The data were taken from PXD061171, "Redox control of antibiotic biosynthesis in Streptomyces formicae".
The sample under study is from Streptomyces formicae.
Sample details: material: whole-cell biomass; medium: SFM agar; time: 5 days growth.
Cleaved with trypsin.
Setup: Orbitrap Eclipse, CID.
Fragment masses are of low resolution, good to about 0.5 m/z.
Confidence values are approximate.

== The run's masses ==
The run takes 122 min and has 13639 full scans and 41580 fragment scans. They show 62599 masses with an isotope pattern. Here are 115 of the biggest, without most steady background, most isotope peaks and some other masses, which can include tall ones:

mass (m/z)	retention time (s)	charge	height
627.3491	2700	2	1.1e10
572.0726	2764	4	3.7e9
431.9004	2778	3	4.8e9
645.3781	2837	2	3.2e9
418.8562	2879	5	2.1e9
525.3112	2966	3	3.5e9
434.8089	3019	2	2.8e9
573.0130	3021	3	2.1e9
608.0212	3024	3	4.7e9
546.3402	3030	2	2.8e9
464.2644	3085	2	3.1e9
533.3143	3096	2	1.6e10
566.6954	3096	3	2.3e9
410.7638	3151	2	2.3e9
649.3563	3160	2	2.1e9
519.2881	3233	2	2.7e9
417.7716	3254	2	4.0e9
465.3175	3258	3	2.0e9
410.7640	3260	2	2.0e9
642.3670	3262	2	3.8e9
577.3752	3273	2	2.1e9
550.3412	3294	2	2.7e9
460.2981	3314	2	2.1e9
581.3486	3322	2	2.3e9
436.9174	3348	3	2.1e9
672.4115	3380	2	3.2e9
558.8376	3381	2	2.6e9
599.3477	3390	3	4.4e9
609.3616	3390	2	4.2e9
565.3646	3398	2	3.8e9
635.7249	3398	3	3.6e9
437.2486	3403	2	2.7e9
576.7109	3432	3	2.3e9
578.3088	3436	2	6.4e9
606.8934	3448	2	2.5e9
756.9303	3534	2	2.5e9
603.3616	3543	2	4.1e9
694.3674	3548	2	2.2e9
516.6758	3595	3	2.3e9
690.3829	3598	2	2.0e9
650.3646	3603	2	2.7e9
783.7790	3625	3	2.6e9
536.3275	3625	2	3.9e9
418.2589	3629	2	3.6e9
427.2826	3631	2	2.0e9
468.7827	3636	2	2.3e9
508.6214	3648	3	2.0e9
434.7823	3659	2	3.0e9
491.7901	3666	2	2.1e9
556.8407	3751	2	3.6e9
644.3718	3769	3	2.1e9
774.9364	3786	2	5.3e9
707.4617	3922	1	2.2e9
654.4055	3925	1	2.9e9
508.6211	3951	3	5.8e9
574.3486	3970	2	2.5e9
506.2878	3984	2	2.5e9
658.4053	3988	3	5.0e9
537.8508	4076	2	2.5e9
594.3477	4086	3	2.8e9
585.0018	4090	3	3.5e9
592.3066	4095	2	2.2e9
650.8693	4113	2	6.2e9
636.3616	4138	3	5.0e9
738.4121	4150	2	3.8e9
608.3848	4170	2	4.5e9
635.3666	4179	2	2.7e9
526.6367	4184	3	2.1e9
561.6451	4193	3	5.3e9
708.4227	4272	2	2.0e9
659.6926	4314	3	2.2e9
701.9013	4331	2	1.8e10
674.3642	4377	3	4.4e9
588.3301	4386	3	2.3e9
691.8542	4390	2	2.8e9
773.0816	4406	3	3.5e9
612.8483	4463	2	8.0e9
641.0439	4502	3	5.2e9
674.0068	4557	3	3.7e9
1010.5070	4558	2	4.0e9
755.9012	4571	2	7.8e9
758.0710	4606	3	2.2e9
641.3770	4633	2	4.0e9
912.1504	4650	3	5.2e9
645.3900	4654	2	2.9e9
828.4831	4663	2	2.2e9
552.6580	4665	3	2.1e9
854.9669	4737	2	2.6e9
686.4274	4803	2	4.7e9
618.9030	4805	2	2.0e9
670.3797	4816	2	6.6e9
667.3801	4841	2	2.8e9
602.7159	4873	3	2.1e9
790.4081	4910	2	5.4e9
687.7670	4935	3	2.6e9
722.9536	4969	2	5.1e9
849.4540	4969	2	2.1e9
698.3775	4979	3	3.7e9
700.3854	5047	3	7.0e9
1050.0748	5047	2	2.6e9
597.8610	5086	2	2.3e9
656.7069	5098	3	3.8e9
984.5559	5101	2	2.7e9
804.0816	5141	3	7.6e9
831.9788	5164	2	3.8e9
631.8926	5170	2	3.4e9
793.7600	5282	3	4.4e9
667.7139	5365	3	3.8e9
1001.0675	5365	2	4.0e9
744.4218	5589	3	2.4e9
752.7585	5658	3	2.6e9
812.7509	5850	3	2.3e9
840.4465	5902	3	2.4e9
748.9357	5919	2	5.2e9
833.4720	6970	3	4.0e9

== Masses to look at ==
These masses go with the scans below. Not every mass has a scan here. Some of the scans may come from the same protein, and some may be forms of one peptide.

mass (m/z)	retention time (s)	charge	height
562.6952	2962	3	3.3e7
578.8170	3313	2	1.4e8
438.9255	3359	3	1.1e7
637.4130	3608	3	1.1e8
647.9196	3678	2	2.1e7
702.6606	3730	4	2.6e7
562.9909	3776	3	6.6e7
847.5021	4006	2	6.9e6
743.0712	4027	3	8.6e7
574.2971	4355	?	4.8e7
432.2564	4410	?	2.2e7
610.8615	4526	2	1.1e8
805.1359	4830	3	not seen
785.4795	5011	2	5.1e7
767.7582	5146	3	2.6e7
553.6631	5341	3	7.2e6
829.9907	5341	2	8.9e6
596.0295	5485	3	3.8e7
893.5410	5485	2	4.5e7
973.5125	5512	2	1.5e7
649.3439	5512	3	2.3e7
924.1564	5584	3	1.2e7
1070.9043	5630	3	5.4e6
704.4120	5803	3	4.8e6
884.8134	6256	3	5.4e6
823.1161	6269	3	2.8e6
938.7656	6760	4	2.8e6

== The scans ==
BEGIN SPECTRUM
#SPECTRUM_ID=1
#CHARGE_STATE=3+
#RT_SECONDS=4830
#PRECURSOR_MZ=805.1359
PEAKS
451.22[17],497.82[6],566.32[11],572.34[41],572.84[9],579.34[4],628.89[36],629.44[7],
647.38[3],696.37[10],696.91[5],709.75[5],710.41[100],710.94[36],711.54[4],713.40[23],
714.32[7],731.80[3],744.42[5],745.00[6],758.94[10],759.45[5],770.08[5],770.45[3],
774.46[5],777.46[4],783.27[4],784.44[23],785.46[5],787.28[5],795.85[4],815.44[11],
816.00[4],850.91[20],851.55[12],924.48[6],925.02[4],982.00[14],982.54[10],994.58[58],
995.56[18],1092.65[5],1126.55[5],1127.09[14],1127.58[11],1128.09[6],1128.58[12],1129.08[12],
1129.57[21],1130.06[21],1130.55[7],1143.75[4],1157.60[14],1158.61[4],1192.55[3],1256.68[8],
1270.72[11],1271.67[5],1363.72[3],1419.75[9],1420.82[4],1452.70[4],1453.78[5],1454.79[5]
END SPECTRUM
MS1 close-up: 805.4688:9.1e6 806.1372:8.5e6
Fragment matches: y1 +K(+304.21) at 451.22, y2 +D at 566.32, y3 +F at 713.40, y4 +A at 784.44, y6 +PI at 994.58, y6++ at 497.82, y7 +Y at 1157.60, y7++ at 579.34, y8 +I at 1270.72, b4 at 1143.75, b4++ at 572.34, b5 +I at 1256.68, b5++ at 628.89, b6 +Y at 1419.75, b6++ at 710.41, b7++ +P at 758.94, b8++ +I at 815.44, b9++ +A at 850.91, b10++ +F at 924.48, b11++ +D at 982.00, y3-NH3 at 696.37, b4-NH3 at 1126.55, y3 iso1 at 714.32, y4 iso1 at 785.46, y6 iso1 at 995.56, y7 iso1 at 1158.61, y8 iso1 at 1271.67, b6 iso1 at 1420.82
Candidate sequences: {"(+304.21)-K(+304.21)YQDIYPIAFDK(+304.21)": 0.99}

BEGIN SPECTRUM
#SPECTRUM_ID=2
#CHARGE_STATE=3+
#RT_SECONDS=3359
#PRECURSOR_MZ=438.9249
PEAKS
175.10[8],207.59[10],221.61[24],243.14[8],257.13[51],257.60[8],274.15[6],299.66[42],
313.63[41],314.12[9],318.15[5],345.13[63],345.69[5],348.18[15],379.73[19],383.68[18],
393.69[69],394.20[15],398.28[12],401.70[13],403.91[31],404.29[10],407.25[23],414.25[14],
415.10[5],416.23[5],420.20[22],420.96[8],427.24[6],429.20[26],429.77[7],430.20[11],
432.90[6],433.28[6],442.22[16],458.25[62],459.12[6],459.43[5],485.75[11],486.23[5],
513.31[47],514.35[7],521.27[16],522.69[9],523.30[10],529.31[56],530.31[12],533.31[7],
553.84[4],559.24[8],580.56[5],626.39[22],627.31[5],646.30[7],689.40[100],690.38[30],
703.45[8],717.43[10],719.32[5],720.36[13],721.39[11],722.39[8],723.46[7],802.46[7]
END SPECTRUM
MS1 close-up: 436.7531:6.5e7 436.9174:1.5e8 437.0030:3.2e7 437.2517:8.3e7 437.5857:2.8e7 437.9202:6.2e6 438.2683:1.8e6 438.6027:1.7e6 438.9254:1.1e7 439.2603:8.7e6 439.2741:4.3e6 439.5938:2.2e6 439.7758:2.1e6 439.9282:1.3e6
Fragment matches: y1 +R at 175.10, y2 +V at 274.15, y4 +LA at 458.25, y5 +A at 529.31, y6 +C(+57.02) at 689.40, y7 +L at 802.46, y7++ at 401.70, b1 +(+304.21)-H at 442.22, b1++ at 221.61, b2 +A at 513.31, b3 +L at 626.39, b3++ at 313.63, b4++ +C(+57.02) at 393.69, b5++ +A at 429.20, b6++ +L at 485.75, b7++ +A at 521.27, b5-H2O++ at 420.20, a1 at 414.25, b2++ or y2-NH3 at 257.13, y3 or y6++ at 345.13, y4 iso1 at 459.12, b2 iso1 at 514.35, y5 iso1 at 530.31, b3 iso1 at 627.31, y6 iso1 at 690.38
Candidate sequences: {"(+304.21)-HALC(+57.02)ALAVR": 0.99}

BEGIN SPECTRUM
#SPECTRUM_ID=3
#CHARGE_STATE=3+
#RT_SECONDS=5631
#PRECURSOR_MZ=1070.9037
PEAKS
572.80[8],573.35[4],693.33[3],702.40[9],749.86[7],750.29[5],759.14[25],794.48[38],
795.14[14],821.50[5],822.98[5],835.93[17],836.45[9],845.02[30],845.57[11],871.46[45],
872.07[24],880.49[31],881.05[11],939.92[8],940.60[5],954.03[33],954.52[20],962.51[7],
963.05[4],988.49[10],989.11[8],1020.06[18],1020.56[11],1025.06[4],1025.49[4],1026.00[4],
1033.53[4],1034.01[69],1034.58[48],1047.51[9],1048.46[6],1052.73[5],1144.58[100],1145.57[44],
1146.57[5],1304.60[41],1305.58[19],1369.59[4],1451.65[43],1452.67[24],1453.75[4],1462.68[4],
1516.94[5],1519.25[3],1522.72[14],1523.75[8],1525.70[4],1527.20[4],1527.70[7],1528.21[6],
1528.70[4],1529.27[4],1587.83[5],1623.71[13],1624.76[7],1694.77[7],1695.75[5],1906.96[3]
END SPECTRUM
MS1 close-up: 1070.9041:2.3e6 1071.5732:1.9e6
Fragment matches: y5 at 573.35, y7 +FT at 821.50, y9 +PE at 1047.51, y10 +P at 1144.58, y10++ at 572.80, y11 +C(+57.02) at 1304.60, y12 +F at 1451.65, y13 +A at 1522.72, y14 +T at 1623.71, y15 +A at 1694.77, b7++ at 702.40, b8 +L at 1516.94, b8++ at 759.14, b9 +A at 1587.83, b9++ at 794.48, b10++ +T at 845.02, b11++ +A at 880.49, b12 +F at 1906.96, b12++ at 954.03, b13++ +C(+57.02) at 1034.01, b21++ at 1462.68, b22++ +L at 1519.25, b10-H2O++ at 835.93, b11-H2O++ at 871.46, b13-H2O++ at 1025.06, y9 iso1 at 1048.46, y10 iso1 at 1145.57, y11 iso1 at 1305.58, y12 iso1 at 1452.67, y13 iso1 at 1523.75, y14 iso1 at 1624.76, y15 iso1 at 1695.75
Candidate sequences: {"(+304.21)-SK(+304.21)IEYSSLATAFC(+57.02)PPEFTVGELR": 0.99}

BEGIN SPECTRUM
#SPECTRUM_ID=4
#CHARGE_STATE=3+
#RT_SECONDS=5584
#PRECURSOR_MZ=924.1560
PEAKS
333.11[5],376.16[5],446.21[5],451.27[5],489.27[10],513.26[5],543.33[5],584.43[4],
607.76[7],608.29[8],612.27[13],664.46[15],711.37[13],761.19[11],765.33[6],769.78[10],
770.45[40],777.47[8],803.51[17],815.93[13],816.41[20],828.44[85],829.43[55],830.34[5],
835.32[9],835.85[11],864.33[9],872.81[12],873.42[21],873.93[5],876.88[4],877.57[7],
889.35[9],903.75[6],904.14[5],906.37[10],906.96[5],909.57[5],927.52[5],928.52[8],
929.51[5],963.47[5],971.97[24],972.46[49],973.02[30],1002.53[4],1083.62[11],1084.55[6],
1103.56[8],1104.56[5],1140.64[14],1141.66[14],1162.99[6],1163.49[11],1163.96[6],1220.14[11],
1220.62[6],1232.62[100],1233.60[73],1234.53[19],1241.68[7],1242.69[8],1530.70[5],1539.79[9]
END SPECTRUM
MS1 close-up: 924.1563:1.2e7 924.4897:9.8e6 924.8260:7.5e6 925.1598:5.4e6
Fragment matches: y3 +SAR at 333.11, y4 +L at 446.21, y7 +PWV at 828.44, y8 +V at 927.52, y10 +GV at 1083.62, y11 +G at 1140.64, y12 +T at 1241.68, y15++ +PAE at 769.78, y22++ at 1141.66, b1 +(+304.21)-A at 376.16, b2 +L at 489.27, b7 at 1002.53, b8 +T at 1103.56, b9 +E at 1232.62, b12++ +PAE at 765.33, b13++ +T at 815.93, b15++ +GG at 873.42, b17++ +VV at 972.46, b20++ +PWV at 1163.49, b21++ +L at 1220.14, y8-H2O at 909.57, y12-H2O++ at 612.27, b14-H2O++ at 835.32, y7 iso1 at 829.43, y10 iso1 at 1084.55, b9 iso1 at 1233.60
Candidate sequences: {"(+304.21)-ALPTEADTEPAETGGVVPWVLSAR": 0.99}

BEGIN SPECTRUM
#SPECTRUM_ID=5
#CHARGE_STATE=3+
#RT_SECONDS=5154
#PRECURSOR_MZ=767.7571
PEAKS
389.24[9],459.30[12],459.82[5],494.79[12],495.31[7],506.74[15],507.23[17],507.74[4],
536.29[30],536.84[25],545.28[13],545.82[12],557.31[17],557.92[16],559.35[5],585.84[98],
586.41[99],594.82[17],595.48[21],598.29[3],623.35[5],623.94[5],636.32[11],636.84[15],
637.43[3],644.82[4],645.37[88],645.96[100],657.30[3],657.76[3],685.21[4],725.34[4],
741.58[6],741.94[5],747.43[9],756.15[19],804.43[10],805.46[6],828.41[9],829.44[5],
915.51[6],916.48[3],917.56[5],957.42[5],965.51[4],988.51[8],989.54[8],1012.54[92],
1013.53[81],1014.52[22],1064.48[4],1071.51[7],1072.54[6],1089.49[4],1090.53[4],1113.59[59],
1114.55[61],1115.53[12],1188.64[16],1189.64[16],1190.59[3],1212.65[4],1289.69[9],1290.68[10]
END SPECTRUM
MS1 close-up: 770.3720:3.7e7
Fragment matches: y3 +ITR at 389.24, y5 +GI at 559.35, y8 +GPD at 828.41, y9 +S at 915.51, y10 +P at 1012.54, y10++ at 507.23, y11 +T at 1113.59, y11++ at 557.31, y12 +V at 1212.65, b5 at 804.43, b6 +L at 917.56, b6++ at 459.30, b7 +A at 988.51, b7++ at 494.79, b8 +T at 1089.49, b8++ at 545.28, b9 +V at 1188.64, b10 +T at 1289.69, b10++ at 645.37, b8-H2O at 1071.51, b10-H2O++ at 636.32, y8 iso1 at 829.44, y9 iso1 at 916.48, b8-H2O iso1 at 1072.54, b8 iso1 at 1090.53
Candidate sequences: {"(+304.21)-DLGVDLATVTPSGPDGIITR": 0.99}

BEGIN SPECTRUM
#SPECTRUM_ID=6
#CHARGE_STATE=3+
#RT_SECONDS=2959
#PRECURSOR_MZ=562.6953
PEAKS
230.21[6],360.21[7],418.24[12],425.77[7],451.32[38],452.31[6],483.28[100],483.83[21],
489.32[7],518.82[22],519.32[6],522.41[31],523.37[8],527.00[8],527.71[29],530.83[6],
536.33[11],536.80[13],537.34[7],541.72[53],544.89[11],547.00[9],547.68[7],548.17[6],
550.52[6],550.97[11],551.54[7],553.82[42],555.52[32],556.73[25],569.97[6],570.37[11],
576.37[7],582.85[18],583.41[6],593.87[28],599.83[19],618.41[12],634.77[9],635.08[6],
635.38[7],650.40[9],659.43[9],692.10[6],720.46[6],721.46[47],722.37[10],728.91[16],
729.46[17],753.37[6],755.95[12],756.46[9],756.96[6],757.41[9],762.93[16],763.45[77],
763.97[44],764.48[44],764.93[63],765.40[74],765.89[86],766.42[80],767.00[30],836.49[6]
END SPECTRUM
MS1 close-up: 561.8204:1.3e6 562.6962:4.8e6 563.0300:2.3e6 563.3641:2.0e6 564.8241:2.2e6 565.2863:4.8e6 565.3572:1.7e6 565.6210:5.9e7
Fragment matches: y1 +K(+304.21) at 451.32, y2 +A at 522.41, y3 +Q at 650.40, y4 +A at 721.46, y5 +D at 836.49, y6++ +K(+304.21) at 634.77, b1 +(+304.21)-I at 418.24, b2++ +K(+304.21) at 425.77, b3++ +D at 483.28, b4++ +A at 518.82, b5++ +Q at 582.85, b6++ +A at 618.41, y1 iso1 at 452.31, y2 iso1 at 523.37, y4 iso1 at 722.37
Candidate sequences: {"(+304.21)-IK(+304.21)DAQAK(+304.21)": 0.90, "(+304.21)-LK(+304.21)DAQAK(+304.21)": 0.05}

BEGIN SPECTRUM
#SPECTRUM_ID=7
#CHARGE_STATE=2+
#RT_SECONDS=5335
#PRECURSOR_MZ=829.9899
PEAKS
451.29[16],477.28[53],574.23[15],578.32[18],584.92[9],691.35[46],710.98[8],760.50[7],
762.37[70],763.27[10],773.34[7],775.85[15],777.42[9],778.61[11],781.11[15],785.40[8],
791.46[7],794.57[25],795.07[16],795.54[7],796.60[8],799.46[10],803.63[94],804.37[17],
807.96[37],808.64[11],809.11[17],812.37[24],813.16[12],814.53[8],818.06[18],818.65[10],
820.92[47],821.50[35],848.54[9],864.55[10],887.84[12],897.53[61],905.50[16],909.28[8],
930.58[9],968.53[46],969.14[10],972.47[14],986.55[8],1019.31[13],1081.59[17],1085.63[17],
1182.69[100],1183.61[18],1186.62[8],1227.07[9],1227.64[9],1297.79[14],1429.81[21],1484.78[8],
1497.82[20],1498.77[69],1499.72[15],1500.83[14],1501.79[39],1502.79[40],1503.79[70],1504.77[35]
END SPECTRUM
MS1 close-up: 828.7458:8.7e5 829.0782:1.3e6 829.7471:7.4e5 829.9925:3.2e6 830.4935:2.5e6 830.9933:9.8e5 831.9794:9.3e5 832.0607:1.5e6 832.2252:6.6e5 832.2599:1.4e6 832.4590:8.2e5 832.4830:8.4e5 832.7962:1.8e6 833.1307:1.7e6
Fragment matches: y5 at 574.23, y8 +PLI at 897.53, y9 +A at 968.53, y10 +I at 1081.59, y11 +T at 1182.69, y12 +D at 1297.79, b2 +(+304.21)-GD at 477.28, b3 +T at 578.32, b4 +I at 691.35, b5 +A at 762.37, b7 +PL at 972.47, b8 +I at 1085.63, b9 +T at 1186.62, b12 +ALN at 1484.78, p-H2O++ at 820.92, b5 iso1 at 763.27, y11 iso1 at 1183.61
Candidate sequences: {"(+304.21)-GDTIAPLITALNR": 0.99}

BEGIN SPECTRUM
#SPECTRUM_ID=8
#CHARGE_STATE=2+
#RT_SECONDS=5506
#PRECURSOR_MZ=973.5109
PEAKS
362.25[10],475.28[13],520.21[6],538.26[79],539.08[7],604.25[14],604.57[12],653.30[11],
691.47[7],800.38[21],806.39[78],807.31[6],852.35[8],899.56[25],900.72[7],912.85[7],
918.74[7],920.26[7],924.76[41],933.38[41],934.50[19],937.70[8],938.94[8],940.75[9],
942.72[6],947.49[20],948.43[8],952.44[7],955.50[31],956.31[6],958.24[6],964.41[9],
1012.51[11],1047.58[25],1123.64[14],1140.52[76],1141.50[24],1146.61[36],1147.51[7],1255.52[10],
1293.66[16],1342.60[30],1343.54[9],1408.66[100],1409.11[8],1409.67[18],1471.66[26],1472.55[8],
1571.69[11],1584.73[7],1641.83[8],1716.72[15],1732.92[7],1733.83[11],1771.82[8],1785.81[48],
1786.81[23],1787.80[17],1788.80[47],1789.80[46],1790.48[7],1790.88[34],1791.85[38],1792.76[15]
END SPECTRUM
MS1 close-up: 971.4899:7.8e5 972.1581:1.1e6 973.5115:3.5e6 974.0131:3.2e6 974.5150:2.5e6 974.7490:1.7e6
Fragment matches: y4 at 538.26, y5 +D at 653.30, y6 +F at 800.38, y7 +V at 899.56, y8 +L at 1012.51, y9 +Q at 1140.52, y10 +D at 1255.52, y11 +S at 1342.60, y12 +E at 1471.66, y13 +I at 1584.73, b1 +(+304.21)-G at 362.25, b2 +I at 475.28, b3 +E at 604.25, b4 +S at 691.47, b5 +D at 806.39, b7 +QL at 1047.58, b8 +V at 1146.61, b9 +F at 1293.66, b10 +D at 1408.66, b11 +Y at 1571.69, b13 +LS at 1771.82, y4-H2O at 520.21, y9-NH3 at 1123.64, p-H2O++ at 964.41, y4 iso1 at 539.08, b5 iso1 at 807.31, y7 iso1 at 900.72, y9 iso1 at 1141.50, b8 iso1 at 1147.51, y11 iso1 at 1343.54, y12 iso1 at 1472.55
Candidate sequences: {"(+304.21)-GIESDQLVFDYLSR": 0.99}

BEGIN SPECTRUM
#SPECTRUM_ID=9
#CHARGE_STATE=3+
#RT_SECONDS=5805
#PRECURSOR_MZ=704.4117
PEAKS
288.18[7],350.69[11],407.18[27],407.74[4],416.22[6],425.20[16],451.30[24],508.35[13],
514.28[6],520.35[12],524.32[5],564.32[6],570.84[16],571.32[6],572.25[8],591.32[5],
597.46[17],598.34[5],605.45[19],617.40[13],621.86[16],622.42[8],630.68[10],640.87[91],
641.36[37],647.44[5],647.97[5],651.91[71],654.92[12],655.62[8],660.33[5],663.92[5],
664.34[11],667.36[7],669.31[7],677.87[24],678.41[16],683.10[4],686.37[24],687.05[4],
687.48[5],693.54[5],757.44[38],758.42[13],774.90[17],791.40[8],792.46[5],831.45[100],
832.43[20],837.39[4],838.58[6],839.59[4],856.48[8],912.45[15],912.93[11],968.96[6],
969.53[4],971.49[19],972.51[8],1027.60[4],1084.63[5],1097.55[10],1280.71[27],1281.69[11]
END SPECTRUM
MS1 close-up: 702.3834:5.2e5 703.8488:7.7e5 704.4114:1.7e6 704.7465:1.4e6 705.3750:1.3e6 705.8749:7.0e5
Fragment matches: y2 +LR at 288.18, y5 +PIV at 597.46, y6 +C(+57.02) at 757.44, y7 +V at 856.48, y8 +D at 971.49, y9 +L at 1084.63, y11 +PV at 1280.71, y11++ at 640.87, b2 +(+304.21)-SQ at 520.35, b3 +P at 617.40, b5 +TI at 831.45, b7 +PV at 1027.60, b8++ +L at 570.84, b10++ +DV at 677.87, b14++ at 912.45, b15++ +L at 968.96, y7-H2O at 838.58, y5 iso1 at 598.34, y6 iso1 at 758.42, b5 iso1 at 832.43, y8 iso1 at 972.51, y11 iso1 at 1281.69
Candidate sequences: {"(+304.21)-SQPTIPVLDVC(+57.02)PIVLR": 0.99}

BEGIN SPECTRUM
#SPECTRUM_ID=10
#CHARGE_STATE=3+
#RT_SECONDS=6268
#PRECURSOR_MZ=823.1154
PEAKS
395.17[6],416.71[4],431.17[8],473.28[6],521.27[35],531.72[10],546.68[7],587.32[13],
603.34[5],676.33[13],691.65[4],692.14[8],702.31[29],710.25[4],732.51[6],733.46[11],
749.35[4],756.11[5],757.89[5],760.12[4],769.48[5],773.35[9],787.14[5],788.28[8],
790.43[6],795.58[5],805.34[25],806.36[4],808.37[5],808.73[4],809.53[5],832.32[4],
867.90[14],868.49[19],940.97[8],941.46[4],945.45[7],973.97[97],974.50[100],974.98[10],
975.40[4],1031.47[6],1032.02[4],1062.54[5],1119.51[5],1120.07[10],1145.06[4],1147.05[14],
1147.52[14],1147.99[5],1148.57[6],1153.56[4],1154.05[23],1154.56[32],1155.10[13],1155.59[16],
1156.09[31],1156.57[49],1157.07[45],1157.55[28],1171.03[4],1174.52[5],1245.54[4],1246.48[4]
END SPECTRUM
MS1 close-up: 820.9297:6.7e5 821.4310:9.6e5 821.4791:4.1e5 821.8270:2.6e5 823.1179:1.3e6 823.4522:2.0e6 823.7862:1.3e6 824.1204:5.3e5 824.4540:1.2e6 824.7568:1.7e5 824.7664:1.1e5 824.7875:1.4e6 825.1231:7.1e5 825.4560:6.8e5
Fragment matches: y5 at 587.32, y9 at 1062.54, y9++ at 531.72, y15++ at 868.49, y17++ +PD at 974.50, y18++ +D at 1031.47, b2 +(+304.21)-TD at 521.27, b4 +PD at 733.46, b5 +V at 832.32, b6 +I at 945.45, b14++ at 940.97, b18++ at 1147.52
Candidate sequences: {"(+304.21)-TDPDVIFLAEAFTRPAMLR": 0.90}

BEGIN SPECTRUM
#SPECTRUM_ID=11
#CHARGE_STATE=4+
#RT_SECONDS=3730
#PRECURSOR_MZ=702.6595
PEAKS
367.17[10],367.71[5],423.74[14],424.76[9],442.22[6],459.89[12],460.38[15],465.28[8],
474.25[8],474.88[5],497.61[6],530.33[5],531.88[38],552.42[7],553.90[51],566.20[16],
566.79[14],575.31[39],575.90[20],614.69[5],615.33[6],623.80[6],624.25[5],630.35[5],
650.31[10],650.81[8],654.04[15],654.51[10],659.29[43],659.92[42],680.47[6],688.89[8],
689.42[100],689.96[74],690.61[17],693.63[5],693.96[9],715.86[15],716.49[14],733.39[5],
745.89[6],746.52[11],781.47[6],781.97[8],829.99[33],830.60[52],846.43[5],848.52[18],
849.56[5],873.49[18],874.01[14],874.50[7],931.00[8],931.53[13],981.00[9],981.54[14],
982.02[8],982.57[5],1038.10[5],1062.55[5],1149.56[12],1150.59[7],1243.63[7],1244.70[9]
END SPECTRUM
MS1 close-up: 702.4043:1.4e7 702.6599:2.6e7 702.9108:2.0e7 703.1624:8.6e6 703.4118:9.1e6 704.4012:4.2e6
Fragment matches: y2 +TK(+304.21) at 552.42, y3 +Q at 680.47, y5 +PA at 848.52, y7++ +PK(+304.21) at 689.42, y8++ +L at 745.89, y9++ +A at 781.47, y10++ +P at 829.99, y10+++ at 553.90, y11++ +S at 873.49, y12++ +D at 931.53, y13++ +T at 981.54, y14++ +L at 1038.10, b1 +(+304.21)-H at 442.22, b3++ +YQ at 367.17, b4 +L at 846.43, b4++ at 423.74, b5++ +T at 474.25, b6 +D at 1062.55, b6++ at 531.88, b7 +S at 1149.56, b7++ at 575.31, b8++ +P at 623.80, b9++ +A at 659.29, b10++ +L at 715.86, b12++ +PK(+304.21) at 981.00, b9-H2O++ at 650.31, y5 iso1 at 849.56, b7 iso1 at 1150.59
Candidate sequences: {"(+304.21)-HYQLTDSPALPK(+304.21)PAQTK(+304.21)": 0.99}

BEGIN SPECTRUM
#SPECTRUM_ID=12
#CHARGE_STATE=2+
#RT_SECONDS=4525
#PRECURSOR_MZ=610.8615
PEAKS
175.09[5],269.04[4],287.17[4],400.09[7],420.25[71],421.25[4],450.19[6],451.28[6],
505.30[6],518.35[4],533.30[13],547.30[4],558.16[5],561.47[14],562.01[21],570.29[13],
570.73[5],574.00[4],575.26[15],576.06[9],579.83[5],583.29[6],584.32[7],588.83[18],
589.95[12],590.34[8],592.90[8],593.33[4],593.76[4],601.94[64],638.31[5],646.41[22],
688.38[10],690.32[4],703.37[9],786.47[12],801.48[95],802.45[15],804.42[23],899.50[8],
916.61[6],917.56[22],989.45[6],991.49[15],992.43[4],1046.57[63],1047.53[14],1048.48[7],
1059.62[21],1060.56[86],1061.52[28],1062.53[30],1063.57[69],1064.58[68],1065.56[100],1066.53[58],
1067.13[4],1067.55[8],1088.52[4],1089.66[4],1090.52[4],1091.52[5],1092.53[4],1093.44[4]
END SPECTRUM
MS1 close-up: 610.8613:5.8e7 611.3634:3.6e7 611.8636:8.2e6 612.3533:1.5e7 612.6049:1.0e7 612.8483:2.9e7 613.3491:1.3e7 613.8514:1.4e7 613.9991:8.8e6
Fragment matches: y1 +R at 175.09, y4 +TLE at 518.35, y5 +G at 575.26, y6 +L at 688.38, y7 +L at 801.48, b1 +(+304.21)-D at 420.25, b2 +L at 533.30, b3 +L at 646.41, b4 +G at 703.37, b5 +T at 804.42, b6 +L at 917.56, b7 +E at 1046.57, y2-NH3 at 287.17, b5-H2O at 786.47, b6-H2O at 899.50, a2 at 505.30, p-H2O++ at 601.94, b1 iso1 at 421.25, y7 iso1 at 802.45, b7 iso1 at 1047.53
Candidate sequences: {"(+304.21)-DLLGTLER": 0.99}

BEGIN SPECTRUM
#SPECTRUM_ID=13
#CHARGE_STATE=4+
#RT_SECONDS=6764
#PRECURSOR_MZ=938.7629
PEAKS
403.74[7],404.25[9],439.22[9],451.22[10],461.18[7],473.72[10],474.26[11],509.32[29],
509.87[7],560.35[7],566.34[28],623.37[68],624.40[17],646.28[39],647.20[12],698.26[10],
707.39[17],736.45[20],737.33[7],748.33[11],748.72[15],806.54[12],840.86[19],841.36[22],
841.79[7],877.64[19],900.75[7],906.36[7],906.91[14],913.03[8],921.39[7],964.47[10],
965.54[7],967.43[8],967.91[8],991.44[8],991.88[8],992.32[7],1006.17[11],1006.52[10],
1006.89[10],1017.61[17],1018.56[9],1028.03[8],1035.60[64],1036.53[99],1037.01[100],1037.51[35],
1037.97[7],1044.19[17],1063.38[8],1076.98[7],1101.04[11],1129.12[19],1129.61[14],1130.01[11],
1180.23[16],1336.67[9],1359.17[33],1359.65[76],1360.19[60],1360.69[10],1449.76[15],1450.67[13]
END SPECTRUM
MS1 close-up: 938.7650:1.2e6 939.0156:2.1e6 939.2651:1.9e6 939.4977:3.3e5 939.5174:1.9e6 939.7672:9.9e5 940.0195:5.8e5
Fragment matches: y1 +K(+304.21) at 451.22, y2 +D at 566.34, y3 +G at 623.37, y4 +L at 736.45, y6 +EV at 964.47, y18++ at 1037.01, y20++ +GQ at 1129.12, y24++ at 1359.65, b1 +(+304.21)-V at 404.25, b3 +VG at 560.35, b4 +F at 707.39, b5 +V at 806.54, b5++ at 403.74, b6 +A at 877.64, b8 +SA at 1035.60, b17++ at 967.43, b8-H2O at 1017.61, y3 iso1 at 624.40, y4 iso1 at 737.33, y6 iso1 at 965.54, b8-H2O iso1 at 1018.56
Candidate sequences: {"(+304.21)-VVGFVASAPDFTGQPGVINGASELLGEVLGDK(+304.21)": 0.90}

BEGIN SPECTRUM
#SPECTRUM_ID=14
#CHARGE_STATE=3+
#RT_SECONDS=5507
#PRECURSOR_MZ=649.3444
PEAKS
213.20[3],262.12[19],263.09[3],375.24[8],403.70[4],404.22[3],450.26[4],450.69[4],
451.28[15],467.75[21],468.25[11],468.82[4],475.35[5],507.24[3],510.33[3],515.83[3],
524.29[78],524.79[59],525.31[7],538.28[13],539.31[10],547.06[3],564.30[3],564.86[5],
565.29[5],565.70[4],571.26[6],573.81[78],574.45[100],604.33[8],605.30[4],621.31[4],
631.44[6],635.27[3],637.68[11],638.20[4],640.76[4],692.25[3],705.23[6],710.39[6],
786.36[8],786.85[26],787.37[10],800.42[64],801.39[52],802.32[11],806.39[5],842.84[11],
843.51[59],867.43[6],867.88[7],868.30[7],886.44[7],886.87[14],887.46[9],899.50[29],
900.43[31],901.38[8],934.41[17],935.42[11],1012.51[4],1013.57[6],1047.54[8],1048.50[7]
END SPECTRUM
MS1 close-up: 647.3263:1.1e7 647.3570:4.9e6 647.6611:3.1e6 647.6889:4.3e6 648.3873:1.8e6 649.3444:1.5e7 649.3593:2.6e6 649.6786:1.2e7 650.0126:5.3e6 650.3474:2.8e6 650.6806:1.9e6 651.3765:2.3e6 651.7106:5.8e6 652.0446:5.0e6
The same neutral mass as scan 8, in a different charge state and at about the same time. Recurring here: that scan's b2, b3, b5, b7, y4, y6, y7 and y8.
Fragment matches: y2 +SR at 262.12, y3 +L at 375.24, y4 +Y at 538.28, y6 +FD at 800.42, y7 +V at 899.50, y7++ at 450.26, y8 +L at 1012.51, b2 +(+304.21)-GI at 475.35, b3 +E at 604.33, b5 +SD at 806.39, b6 +Q at 934.41, b6++ at 467.75, b7 +L at 1047.54, b7++ at 524.29, b8++ +V at 573.81, b11++ +FDY at 786.85, b12++ +L at 842.84, b13++ +S at 886.87, y5-H2O at 635.27, b6 iso1 at 935.42
Candidate sequences: {"(+304.21)-GIESDQLVFDYLSR": 0.99}

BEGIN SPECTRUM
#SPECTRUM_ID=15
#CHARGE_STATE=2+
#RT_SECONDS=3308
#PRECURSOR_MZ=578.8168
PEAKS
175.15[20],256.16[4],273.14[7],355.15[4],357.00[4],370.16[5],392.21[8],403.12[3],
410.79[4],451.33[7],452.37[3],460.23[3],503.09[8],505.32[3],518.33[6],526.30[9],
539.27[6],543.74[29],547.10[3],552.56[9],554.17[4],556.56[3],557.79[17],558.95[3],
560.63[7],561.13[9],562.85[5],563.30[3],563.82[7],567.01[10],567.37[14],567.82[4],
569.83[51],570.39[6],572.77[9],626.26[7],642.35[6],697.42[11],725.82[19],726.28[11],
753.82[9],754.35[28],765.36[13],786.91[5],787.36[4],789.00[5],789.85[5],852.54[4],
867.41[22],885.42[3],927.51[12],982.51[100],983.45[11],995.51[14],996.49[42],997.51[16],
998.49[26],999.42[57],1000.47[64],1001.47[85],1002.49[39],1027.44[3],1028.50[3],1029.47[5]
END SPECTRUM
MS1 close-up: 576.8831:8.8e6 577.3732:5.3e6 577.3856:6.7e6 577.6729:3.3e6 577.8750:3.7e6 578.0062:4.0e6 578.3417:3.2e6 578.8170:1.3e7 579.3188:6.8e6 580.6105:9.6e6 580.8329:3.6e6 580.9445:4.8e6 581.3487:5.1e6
Fragment matches: y1 +R at 175.15, y3 +LD at 403.12, y4 +G at 460.23, y7 +FSA at 765.36, b1 +(+304.21)-S at 392.21, b2 +F at 539.27, b3 +S at 626.26, b4 +A at 697.42, b5 +G at 754.35, b6 +L at 867.41, b7 +D at 982.51, y2-NH3 at 273.14, p-H2O++ at 569.83, b7 iso1 at 983.45
Candidate sequences: {"(+304.21)-SFSAGLDR": 0.99}

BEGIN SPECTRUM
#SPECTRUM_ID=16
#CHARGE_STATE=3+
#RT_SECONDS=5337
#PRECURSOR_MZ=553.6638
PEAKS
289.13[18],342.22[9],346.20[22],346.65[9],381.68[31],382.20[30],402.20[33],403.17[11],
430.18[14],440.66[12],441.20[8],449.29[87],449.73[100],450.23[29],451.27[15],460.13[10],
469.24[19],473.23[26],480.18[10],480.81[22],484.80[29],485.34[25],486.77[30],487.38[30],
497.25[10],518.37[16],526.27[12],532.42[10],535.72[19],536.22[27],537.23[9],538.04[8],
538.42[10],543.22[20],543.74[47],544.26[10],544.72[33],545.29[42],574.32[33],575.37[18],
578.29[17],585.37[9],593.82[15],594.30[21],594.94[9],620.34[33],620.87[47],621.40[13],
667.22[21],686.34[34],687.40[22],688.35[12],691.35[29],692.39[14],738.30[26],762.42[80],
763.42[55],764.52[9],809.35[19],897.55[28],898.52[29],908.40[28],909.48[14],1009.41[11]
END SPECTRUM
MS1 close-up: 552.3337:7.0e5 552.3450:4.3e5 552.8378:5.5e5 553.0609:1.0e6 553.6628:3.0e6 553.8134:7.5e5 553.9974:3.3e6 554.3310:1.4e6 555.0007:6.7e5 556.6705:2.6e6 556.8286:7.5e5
Same neutral mass as scan 7, at another charge and at about the same time. Shared peaks include scan 7's b3, b4, b5, y5 and y8.
Fragment matches: y2 +NR at 289.13, y3 +L at 402.20, y4 +A at 473.23, y5 +T at 574.32, y8 +PLI at 897.55, y8++ at 449.73, y9++ +A at 484.80, b3 +(+304.21)-GDT at 578.29, b4 +I at 691.35, b5 +A at 762.42, b6++ +P at 430.18, b7++ +L at 486.77, b8++ +I at 543.74, b9++ +T at 594.30, b11++ +AL at 686.34, b10-H2O++ at 620.34, y3 iso1 at 403.17, b4 iso1 at 692.39
Candidate sequences: {"(+304.21)-GDTIAPLITALNR": 0.99}

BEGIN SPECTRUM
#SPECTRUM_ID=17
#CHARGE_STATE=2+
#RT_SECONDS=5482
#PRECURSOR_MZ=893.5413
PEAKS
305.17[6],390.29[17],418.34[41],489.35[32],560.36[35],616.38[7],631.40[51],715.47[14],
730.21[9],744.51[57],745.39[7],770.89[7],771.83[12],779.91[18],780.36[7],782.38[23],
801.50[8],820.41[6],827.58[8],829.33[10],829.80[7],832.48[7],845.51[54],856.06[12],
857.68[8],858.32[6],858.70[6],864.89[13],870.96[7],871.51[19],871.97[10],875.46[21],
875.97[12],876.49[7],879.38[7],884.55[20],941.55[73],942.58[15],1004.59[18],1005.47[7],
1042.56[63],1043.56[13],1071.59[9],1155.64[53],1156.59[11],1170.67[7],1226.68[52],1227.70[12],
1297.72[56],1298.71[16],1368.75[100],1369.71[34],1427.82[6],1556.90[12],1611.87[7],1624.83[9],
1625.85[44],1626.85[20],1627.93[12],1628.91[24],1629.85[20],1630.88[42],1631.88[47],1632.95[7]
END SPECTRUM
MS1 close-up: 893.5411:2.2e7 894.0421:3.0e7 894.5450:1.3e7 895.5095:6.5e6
Fragment matches: y6 at 616.38, y7 +V at 715.47, y9 +PE at 941.55, y10 +T at 1042.56, y11 +L at 1155.64, y12 +A at 1226.68, y13 +A at 1297.72, y14 +A at 1368.75, b1 +(+304.21)-L at 418.34, b2 +A at 489.35, b3 +A at 560.36, b4 +A at 631.40, b5 +L at 744.51, b6 +T at 845.51, b8 +PE at 1071.59, b9 +V at 1170.67, b12 +TGV at 1427.82, b14 +LA at 1611.87, b6-H2O at 827.58, a1 at 390.29, p-H2O++ at 884.55, b5 iso1 at 745.39, y10 iso1 at 1043.56, y11 iso1 at 1156.59, y12 iso1 at 1227.70, y13 iso1 at 1298.71, y14 iso1 at 1369.71
Candidate sequences: {"(+304.21)-LAAALTPEVTGVLAR": 0.99}

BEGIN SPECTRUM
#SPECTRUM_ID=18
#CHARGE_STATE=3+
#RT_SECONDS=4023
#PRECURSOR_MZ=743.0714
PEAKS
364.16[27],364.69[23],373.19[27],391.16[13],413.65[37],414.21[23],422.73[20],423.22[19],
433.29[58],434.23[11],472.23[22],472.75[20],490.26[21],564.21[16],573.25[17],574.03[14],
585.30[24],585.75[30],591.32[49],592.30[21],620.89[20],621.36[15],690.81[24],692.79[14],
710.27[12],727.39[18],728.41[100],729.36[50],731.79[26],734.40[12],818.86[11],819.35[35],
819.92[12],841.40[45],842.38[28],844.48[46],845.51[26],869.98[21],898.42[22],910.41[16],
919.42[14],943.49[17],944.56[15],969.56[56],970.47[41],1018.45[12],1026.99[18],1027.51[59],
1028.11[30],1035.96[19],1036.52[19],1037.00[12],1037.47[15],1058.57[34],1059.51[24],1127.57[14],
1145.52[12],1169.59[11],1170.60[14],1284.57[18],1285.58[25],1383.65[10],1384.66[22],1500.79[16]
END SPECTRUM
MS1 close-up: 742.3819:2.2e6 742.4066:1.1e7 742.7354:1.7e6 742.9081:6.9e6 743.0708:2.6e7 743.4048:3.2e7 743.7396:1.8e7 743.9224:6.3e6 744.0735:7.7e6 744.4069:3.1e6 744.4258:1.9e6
Fragment matches: y3 +TDR at 391.16, y4 +V at 490.26, y5 +T at 591.32, y6 +H at 728.41, y6++ at 364.69, y7 +I at 841.40, y10 +SLQ at 1169.59, y10++ at 585.30, y11 +D at 1284.57, y12 +V at 1383.65, b1 +(+304.21)-Q at 433.29, b5 at 844.48, b6 +V at 943.49, b7 +D at 1058.57, b8 +S at 1145.52, b12++ at 819.35, b13++ +T at 869.98, b16++ +VTD at 1027.51, y4-H2O at 472.23, b4-H2O at 727.39, b8-H2O at 1127.57, b9-H2O++ at 620.89, y3-H2O or b4++ at 373.19, b8++ or y5-H2O at 573.25, y8 or b15++ at 969.56, b1 iso1 at 434.23, y5 iso1 at 592.30, y6 iso1 at 729.36, y7 iso1 at 842.38, b5 iso1 at 845.51, b7 iso1 at 1059.51
Candidate sequences: {"(+304.21)-QPNTVVDSLQIHTVTDR": 0.99}

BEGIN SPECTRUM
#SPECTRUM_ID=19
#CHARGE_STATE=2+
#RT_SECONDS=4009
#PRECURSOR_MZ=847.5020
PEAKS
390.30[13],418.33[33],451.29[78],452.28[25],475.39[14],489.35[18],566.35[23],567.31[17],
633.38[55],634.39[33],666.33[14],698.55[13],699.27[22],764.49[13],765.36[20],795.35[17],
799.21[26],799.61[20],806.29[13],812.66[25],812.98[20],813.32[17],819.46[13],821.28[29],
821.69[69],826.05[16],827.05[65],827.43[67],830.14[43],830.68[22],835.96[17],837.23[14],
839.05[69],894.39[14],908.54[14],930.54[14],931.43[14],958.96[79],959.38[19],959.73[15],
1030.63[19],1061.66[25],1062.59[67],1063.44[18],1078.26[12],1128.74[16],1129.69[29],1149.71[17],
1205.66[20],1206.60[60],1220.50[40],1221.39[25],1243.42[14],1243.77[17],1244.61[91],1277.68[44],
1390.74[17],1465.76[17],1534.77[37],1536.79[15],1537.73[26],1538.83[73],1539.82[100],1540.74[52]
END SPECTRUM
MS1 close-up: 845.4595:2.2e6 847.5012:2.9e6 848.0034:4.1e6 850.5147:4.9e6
Fragment matches: y1 +K(+304.21) at 451.29, y2 +D at 566.35, y4 +VV at 764.49, y7 +PAE at 1061.66, y9 +GS at 1205.66, b1 +(+304.21)-L at 418.33, b2 +A at 489.35, b4 +GS at 633.38, b7 +PAE at 930.54, b9 +VV at 1128.74, b10 +D at 1243.77, a1 at 390.30, y1 iso1 at 452.28
Candidate sequences: {"(+304.21)-LAGSPAEVVDK(+304.21)": 0.75, "something unlisted": 0.25}

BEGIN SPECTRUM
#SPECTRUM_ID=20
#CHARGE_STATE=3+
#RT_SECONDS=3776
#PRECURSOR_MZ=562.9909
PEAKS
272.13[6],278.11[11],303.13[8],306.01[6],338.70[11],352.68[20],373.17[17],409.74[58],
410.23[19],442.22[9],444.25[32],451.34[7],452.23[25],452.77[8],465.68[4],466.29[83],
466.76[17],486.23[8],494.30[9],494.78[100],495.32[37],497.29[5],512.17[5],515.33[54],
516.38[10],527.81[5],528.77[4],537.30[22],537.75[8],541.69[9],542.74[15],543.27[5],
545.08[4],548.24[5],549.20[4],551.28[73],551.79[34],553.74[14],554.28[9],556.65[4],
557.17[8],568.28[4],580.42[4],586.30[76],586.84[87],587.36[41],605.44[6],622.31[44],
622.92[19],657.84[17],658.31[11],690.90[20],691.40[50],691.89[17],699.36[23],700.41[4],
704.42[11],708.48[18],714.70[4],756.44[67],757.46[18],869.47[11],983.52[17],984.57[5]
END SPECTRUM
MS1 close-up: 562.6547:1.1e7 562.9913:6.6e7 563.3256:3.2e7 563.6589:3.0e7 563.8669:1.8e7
Fragment matches: y2 +PR at 272.13, y3 +T at 373.17, y4 +A at 444.25, y5 +A at 515.33, y6 +A at 586.30, y7 +I at 699.36, y8 +G at 756.44, y9 +L at 869.47, y10 +N at 983.52, y11++ +V at 541.69, b1 +(+304.21)-H at 442.22, b2 +Y at 605.44, b2++ at 303.13, b3 +V at 704.42, b3++ at 352.68, b4++ +N at 409.74, b5++ +L at 466.29, b6++ +G at 494.78, b7++ +I at 551.28, b8++ +A at 586.84, b9++ +A at 622.31, b10++ +A at 657.84, b11++ +T at 708.48, y5-H2O at 497.29, y6-H2O at 568.28, y5 iso1 at 516.38, y7 iso1 at 700.41, y8 iso1 at 757.46, y10 iso1 at 984.57
Candidate sequences: {"(+304.21)-HYVNLGIAAATPR": 0.99}

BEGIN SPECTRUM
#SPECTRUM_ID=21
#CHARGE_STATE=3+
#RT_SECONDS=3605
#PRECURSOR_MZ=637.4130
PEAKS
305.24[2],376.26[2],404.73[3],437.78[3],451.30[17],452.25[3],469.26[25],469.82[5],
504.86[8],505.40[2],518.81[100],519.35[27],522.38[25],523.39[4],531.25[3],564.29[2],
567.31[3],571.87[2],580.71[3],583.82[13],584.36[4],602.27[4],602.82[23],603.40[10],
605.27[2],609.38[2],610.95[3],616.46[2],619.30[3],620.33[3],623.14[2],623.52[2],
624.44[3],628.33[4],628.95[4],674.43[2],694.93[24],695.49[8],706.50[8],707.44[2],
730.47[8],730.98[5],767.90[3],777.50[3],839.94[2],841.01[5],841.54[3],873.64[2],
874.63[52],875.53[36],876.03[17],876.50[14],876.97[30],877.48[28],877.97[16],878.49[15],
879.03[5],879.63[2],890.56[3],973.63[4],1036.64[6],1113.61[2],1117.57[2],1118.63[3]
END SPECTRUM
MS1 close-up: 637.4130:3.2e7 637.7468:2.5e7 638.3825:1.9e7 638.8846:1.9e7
Fragment matches: y1 +K(+304.21) at 451.30, y2 +A at 522.38, y4 +AI at 706.50, y5 +A at 777.50, y6 +P at 874.63, y6++ at 437.78, y7 +V at 973.63, b1 +(+304.21)-A at 376.26, b3++ +K(+304.21)E at 469.26, b4 +V at 1036.64, b4++ at 518.81, b5++ +P at 567.31, b6++ +A at 602.82, b8++ +AI at 694.93, b9++ +A at 730.47, y2-NH3 at 505.40, y1 iso1 at 452.25, y2 iso1 at 523.39, y4 iso1 at 707.44, y6 iso1 at 875.53
Candidate sequences: {"(+304.21)-AK(+304.21)EVPAAIAK(+304.21)": 0.99}

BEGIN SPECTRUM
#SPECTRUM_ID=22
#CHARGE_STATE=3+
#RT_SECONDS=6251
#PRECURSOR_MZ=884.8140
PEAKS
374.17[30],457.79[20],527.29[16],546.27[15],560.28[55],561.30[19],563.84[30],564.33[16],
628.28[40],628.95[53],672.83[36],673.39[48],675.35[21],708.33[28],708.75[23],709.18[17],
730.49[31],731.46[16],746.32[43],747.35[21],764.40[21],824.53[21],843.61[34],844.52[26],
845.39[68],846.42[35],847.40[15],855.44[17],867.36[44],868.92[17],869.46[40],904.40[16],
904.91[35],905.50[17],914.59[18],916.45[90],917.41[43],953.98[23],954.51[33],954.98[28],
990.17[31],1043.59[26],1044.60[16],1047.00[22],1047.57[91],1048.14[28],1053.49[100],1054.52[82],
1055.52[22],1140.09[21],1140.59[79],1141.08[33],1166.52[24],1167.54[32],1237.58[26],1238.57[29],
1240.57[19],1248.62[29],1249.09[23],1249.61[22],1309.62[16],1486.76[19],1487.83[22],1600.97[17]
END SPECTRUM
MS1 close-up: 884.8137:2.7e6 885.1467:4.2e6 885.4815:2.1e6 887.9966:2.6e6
Fragment matches: y3 +AQR at 374.17, y5 +AD at 560.28, y6 +D at 675.35, y7 +A at 746.32, y8 +V at 845.39, y9 +A at 916.45, y10 +H at 1053.49, y10++ at 527.29, y11 +L at 1166.52, y12 +A at 1237.58, y18++ at 905.50, b2 +(+304.21)-QI at 546.27, b4 +LA at 730.49, b5 +L at 843.61, b6 +A at 914.59, b6++ at 457.79, b7 +E at 1043.59, b11++ at 708.33, b12 +A at 1486.76, b14++ +LH at 869.46, b15++ +A at 904.40, b16++ +V at 954.51, b18++ +AD at 1047.57, b20++ +AD at 1140.59, y5 iso1 at 561.30, b4 iso1 at 731.46, y7 iso1 at 747.35, y8 iso1 at 846.42, y9 iso1 at 917.41, b7 iso1 at 1044.60, y10 iso1 at 1054.52, b12 iso1 at 1487.83
Candidate sequences: {"(+304.21)-QILALAETEAAALHAVADADAQR": 0.99}

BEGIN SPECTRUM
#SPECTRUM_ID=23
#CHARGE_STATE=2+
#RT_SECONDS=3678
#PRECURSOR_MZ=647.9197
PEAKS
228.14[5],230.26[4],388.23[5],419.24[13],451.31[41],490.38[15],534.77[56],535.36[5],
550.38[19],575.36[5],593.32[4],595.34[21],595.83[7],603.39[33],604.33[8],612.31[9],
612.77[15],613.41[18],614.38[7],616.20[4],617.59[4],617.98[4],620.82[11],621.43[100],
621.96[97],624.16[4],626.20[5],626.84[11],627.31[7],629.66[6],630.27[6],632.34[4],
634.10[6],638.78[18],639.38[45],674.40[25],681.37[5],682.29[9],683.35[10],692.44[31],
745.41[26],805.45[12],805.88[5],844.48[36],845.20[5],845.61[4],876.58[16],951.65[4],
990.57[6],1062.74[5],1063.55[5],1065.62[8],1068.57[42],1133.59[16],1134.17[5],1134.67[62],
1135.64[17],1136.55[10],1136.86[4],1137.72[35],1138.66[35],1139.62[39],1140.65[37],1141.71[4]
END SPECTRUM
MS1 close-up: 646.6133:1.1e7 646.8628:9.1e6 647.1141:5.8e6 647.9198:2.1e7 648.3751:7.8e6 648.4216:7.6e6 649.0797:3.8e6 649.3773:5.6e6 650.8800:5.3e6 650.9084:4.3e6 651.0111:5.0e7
Fragment matches: y1 +K(+304.21) at 451.31, y2 +V at 550.38, y3 +A at 621.43, y4 +A at 692.44, y5 +L at 805.45, y6 +A at 876.58, b1 +(+304.21)-N at 419.24, b2 +A at 490.38, b3 +L at 603.39, b4 +A at 674.40, b5 +A at 745.41, b6 +V at 844.48, a3 at 575.36, p-H2O++ at 639.38, b3 iso1 at 604.33
Candidate sequences: {"(+304.21)-NALAAVK(+304.21)": 0.99}

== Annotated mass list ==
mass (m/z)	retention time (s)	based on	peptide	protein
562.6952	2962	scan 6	(+304.21)-IK(+304.21)DAQAK(+304.21)	Dihydrolipoamide acetyltransferase component of pyruvate dehydrogenase complex (A0A291QCG1)
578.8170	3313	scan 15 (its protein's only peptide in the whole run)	(+304.21)-SFSAGLDR	Enoyl-CoA hydratase (A0A291Q5L4) (rests on one peptide)
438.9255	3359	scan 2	(+304.21)-HALC(+57.02)ALAVR	Putative Nudix-like regulator (A0A291QHD8)
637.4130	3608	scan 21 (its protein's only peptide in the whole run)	(+304.21)-AK(+304.21)EVPAAIAK(+304.21)	rpsE (rests on one peptide)
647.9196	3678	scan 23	(+304.21)-NALAAVK(+304.21)	Endoribonuclease L-PSP/chorismate mutase-like domain-containing protein (A0A291QD08)
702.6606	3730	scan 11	(+304.21)-HYQLTDSPALPK(+304.21)PAQTK(+304.21)	Putative monooxygenase (A0A291QHX8)
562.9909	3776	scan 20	(+304.21)-HYVNLGIAAATPR	Dihydrolipoamide acetyltransferase component of pyruvate dehydrogenase complex (A0A291QCG1)
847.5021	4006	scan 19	(+304.21)-LAGSPAEVVDK(+304.21) (uncertain)	Putative monooxygenase (A0A291QHX8), if the peptide is right
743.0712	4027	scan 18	(+304.21)-QPNTVVDSLQIHTVTDR	Uncharacterized protein (A0A291Q7X6)
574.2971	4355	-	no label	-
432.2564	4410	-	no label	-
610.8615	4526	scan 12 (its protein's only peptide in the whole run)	(+304.21)-DLLGTLER	DUF2252 domain-containing protein (A0A291QBX7) (rests on one peptide)
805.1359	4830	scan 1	(+304.21)-K(+304.21)YQDIYPIAFDK(+304.21)	glgE
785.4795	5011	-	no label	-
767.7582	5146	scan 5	(+304.21)-DLGVDLATVTPSGPDGIITR	Dihydrolipoamide acetyltransferase component of pyruvate dehydrogenase complex (A0A291QCG1)
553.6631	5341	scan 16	(+304.21)-GDTIAPLITALNR	glgE
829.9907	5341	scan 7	(+304.21)-GDTIAPLITALNR	glgE
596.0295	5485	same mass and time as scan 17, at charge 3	(+304.21)-LAAALTPEVTGVLAR	glgE
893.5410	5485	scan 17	(+304.21)-LAAALTPEVTGVLAR	glgE
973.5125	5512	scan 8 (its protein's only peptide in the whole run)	(+304.21)-GIESDQLVFDYLSR	Uncharacterized protein (A0A291QAZ9) (rests on one peptide)
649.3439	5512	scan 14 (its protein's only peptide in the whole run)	(+304.21)-GIESDQLVFDYLSR	Uncharacterized protein (A0A291QAZ9) (rests on one peptide)
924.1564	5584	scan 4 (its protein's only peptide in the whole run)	(+304.21)-ALPTEADTEPAETGGVVPWVLSAR	Malonyl CoA-acyl carrier protein transacylase (A0A291QLL4) (rests on one peptide)
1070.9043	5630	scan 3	(+304.21)-SK(+304.21)IEYSSLATAFC(+57.02)PPEFTVGELR	Putative Nudix-like regulator (A0A291QHD8)
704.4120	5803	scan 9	(+304.21)-SQPTIPVLDVC(+57.02)PIVLR	glgE
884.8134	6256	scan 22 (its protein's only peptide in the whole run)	(+304.21)-QILALAETEAAALHAVADADAQR	Putative cellulose-binding protein (A0A291QA34) (rests on one peptide)
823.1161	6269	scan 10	(+304.21)-TDPDVIFLAEAFTRPAMLR	glgE
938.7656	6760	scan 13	(+304.21)-VVGFVASAPDFTGQPGVINGASELLGEVLGDK(+304.21)	Endoribonuclease L-PSP/chorismate mutase-like domain-containing protein (A0A291QD08)

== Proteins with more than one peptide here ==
- Scans 1, 7, 9, 10, 16 and 17: 5 peptides of Alpha-1,4-glucan:maltose-1-phosphate maltosyltransferase (glgE, A0A291QGE6). These scans cover residues 7-22, 162-176, 350-361, 408-426 and 543-555 of its 687 residues.
- Scans 2 and 3: 2 peptides of Putative Nudix-like regulator (KY5_5950, A0A291QHD8). These scans cover residues 26-34 and 169-191 of its 253 residues.
- Scans 5, 6 and 20: 3 peptides of Dihydrolipoamide acetyltransferase component of pyruvate dehydrogenase complex (KY5_4135, A0A291QCG1). These scans cover residues 189-208, 333-345 and 352-358 of its 473 residues.
- Scans 13 and 23: 2 peptides of Endoribonuclease L-PSP/chorismate mutase-like domain-containing protein (KY5_4335, A0A291QD08). These scans cover residues 74-80 and 95-126 of its 156 residues.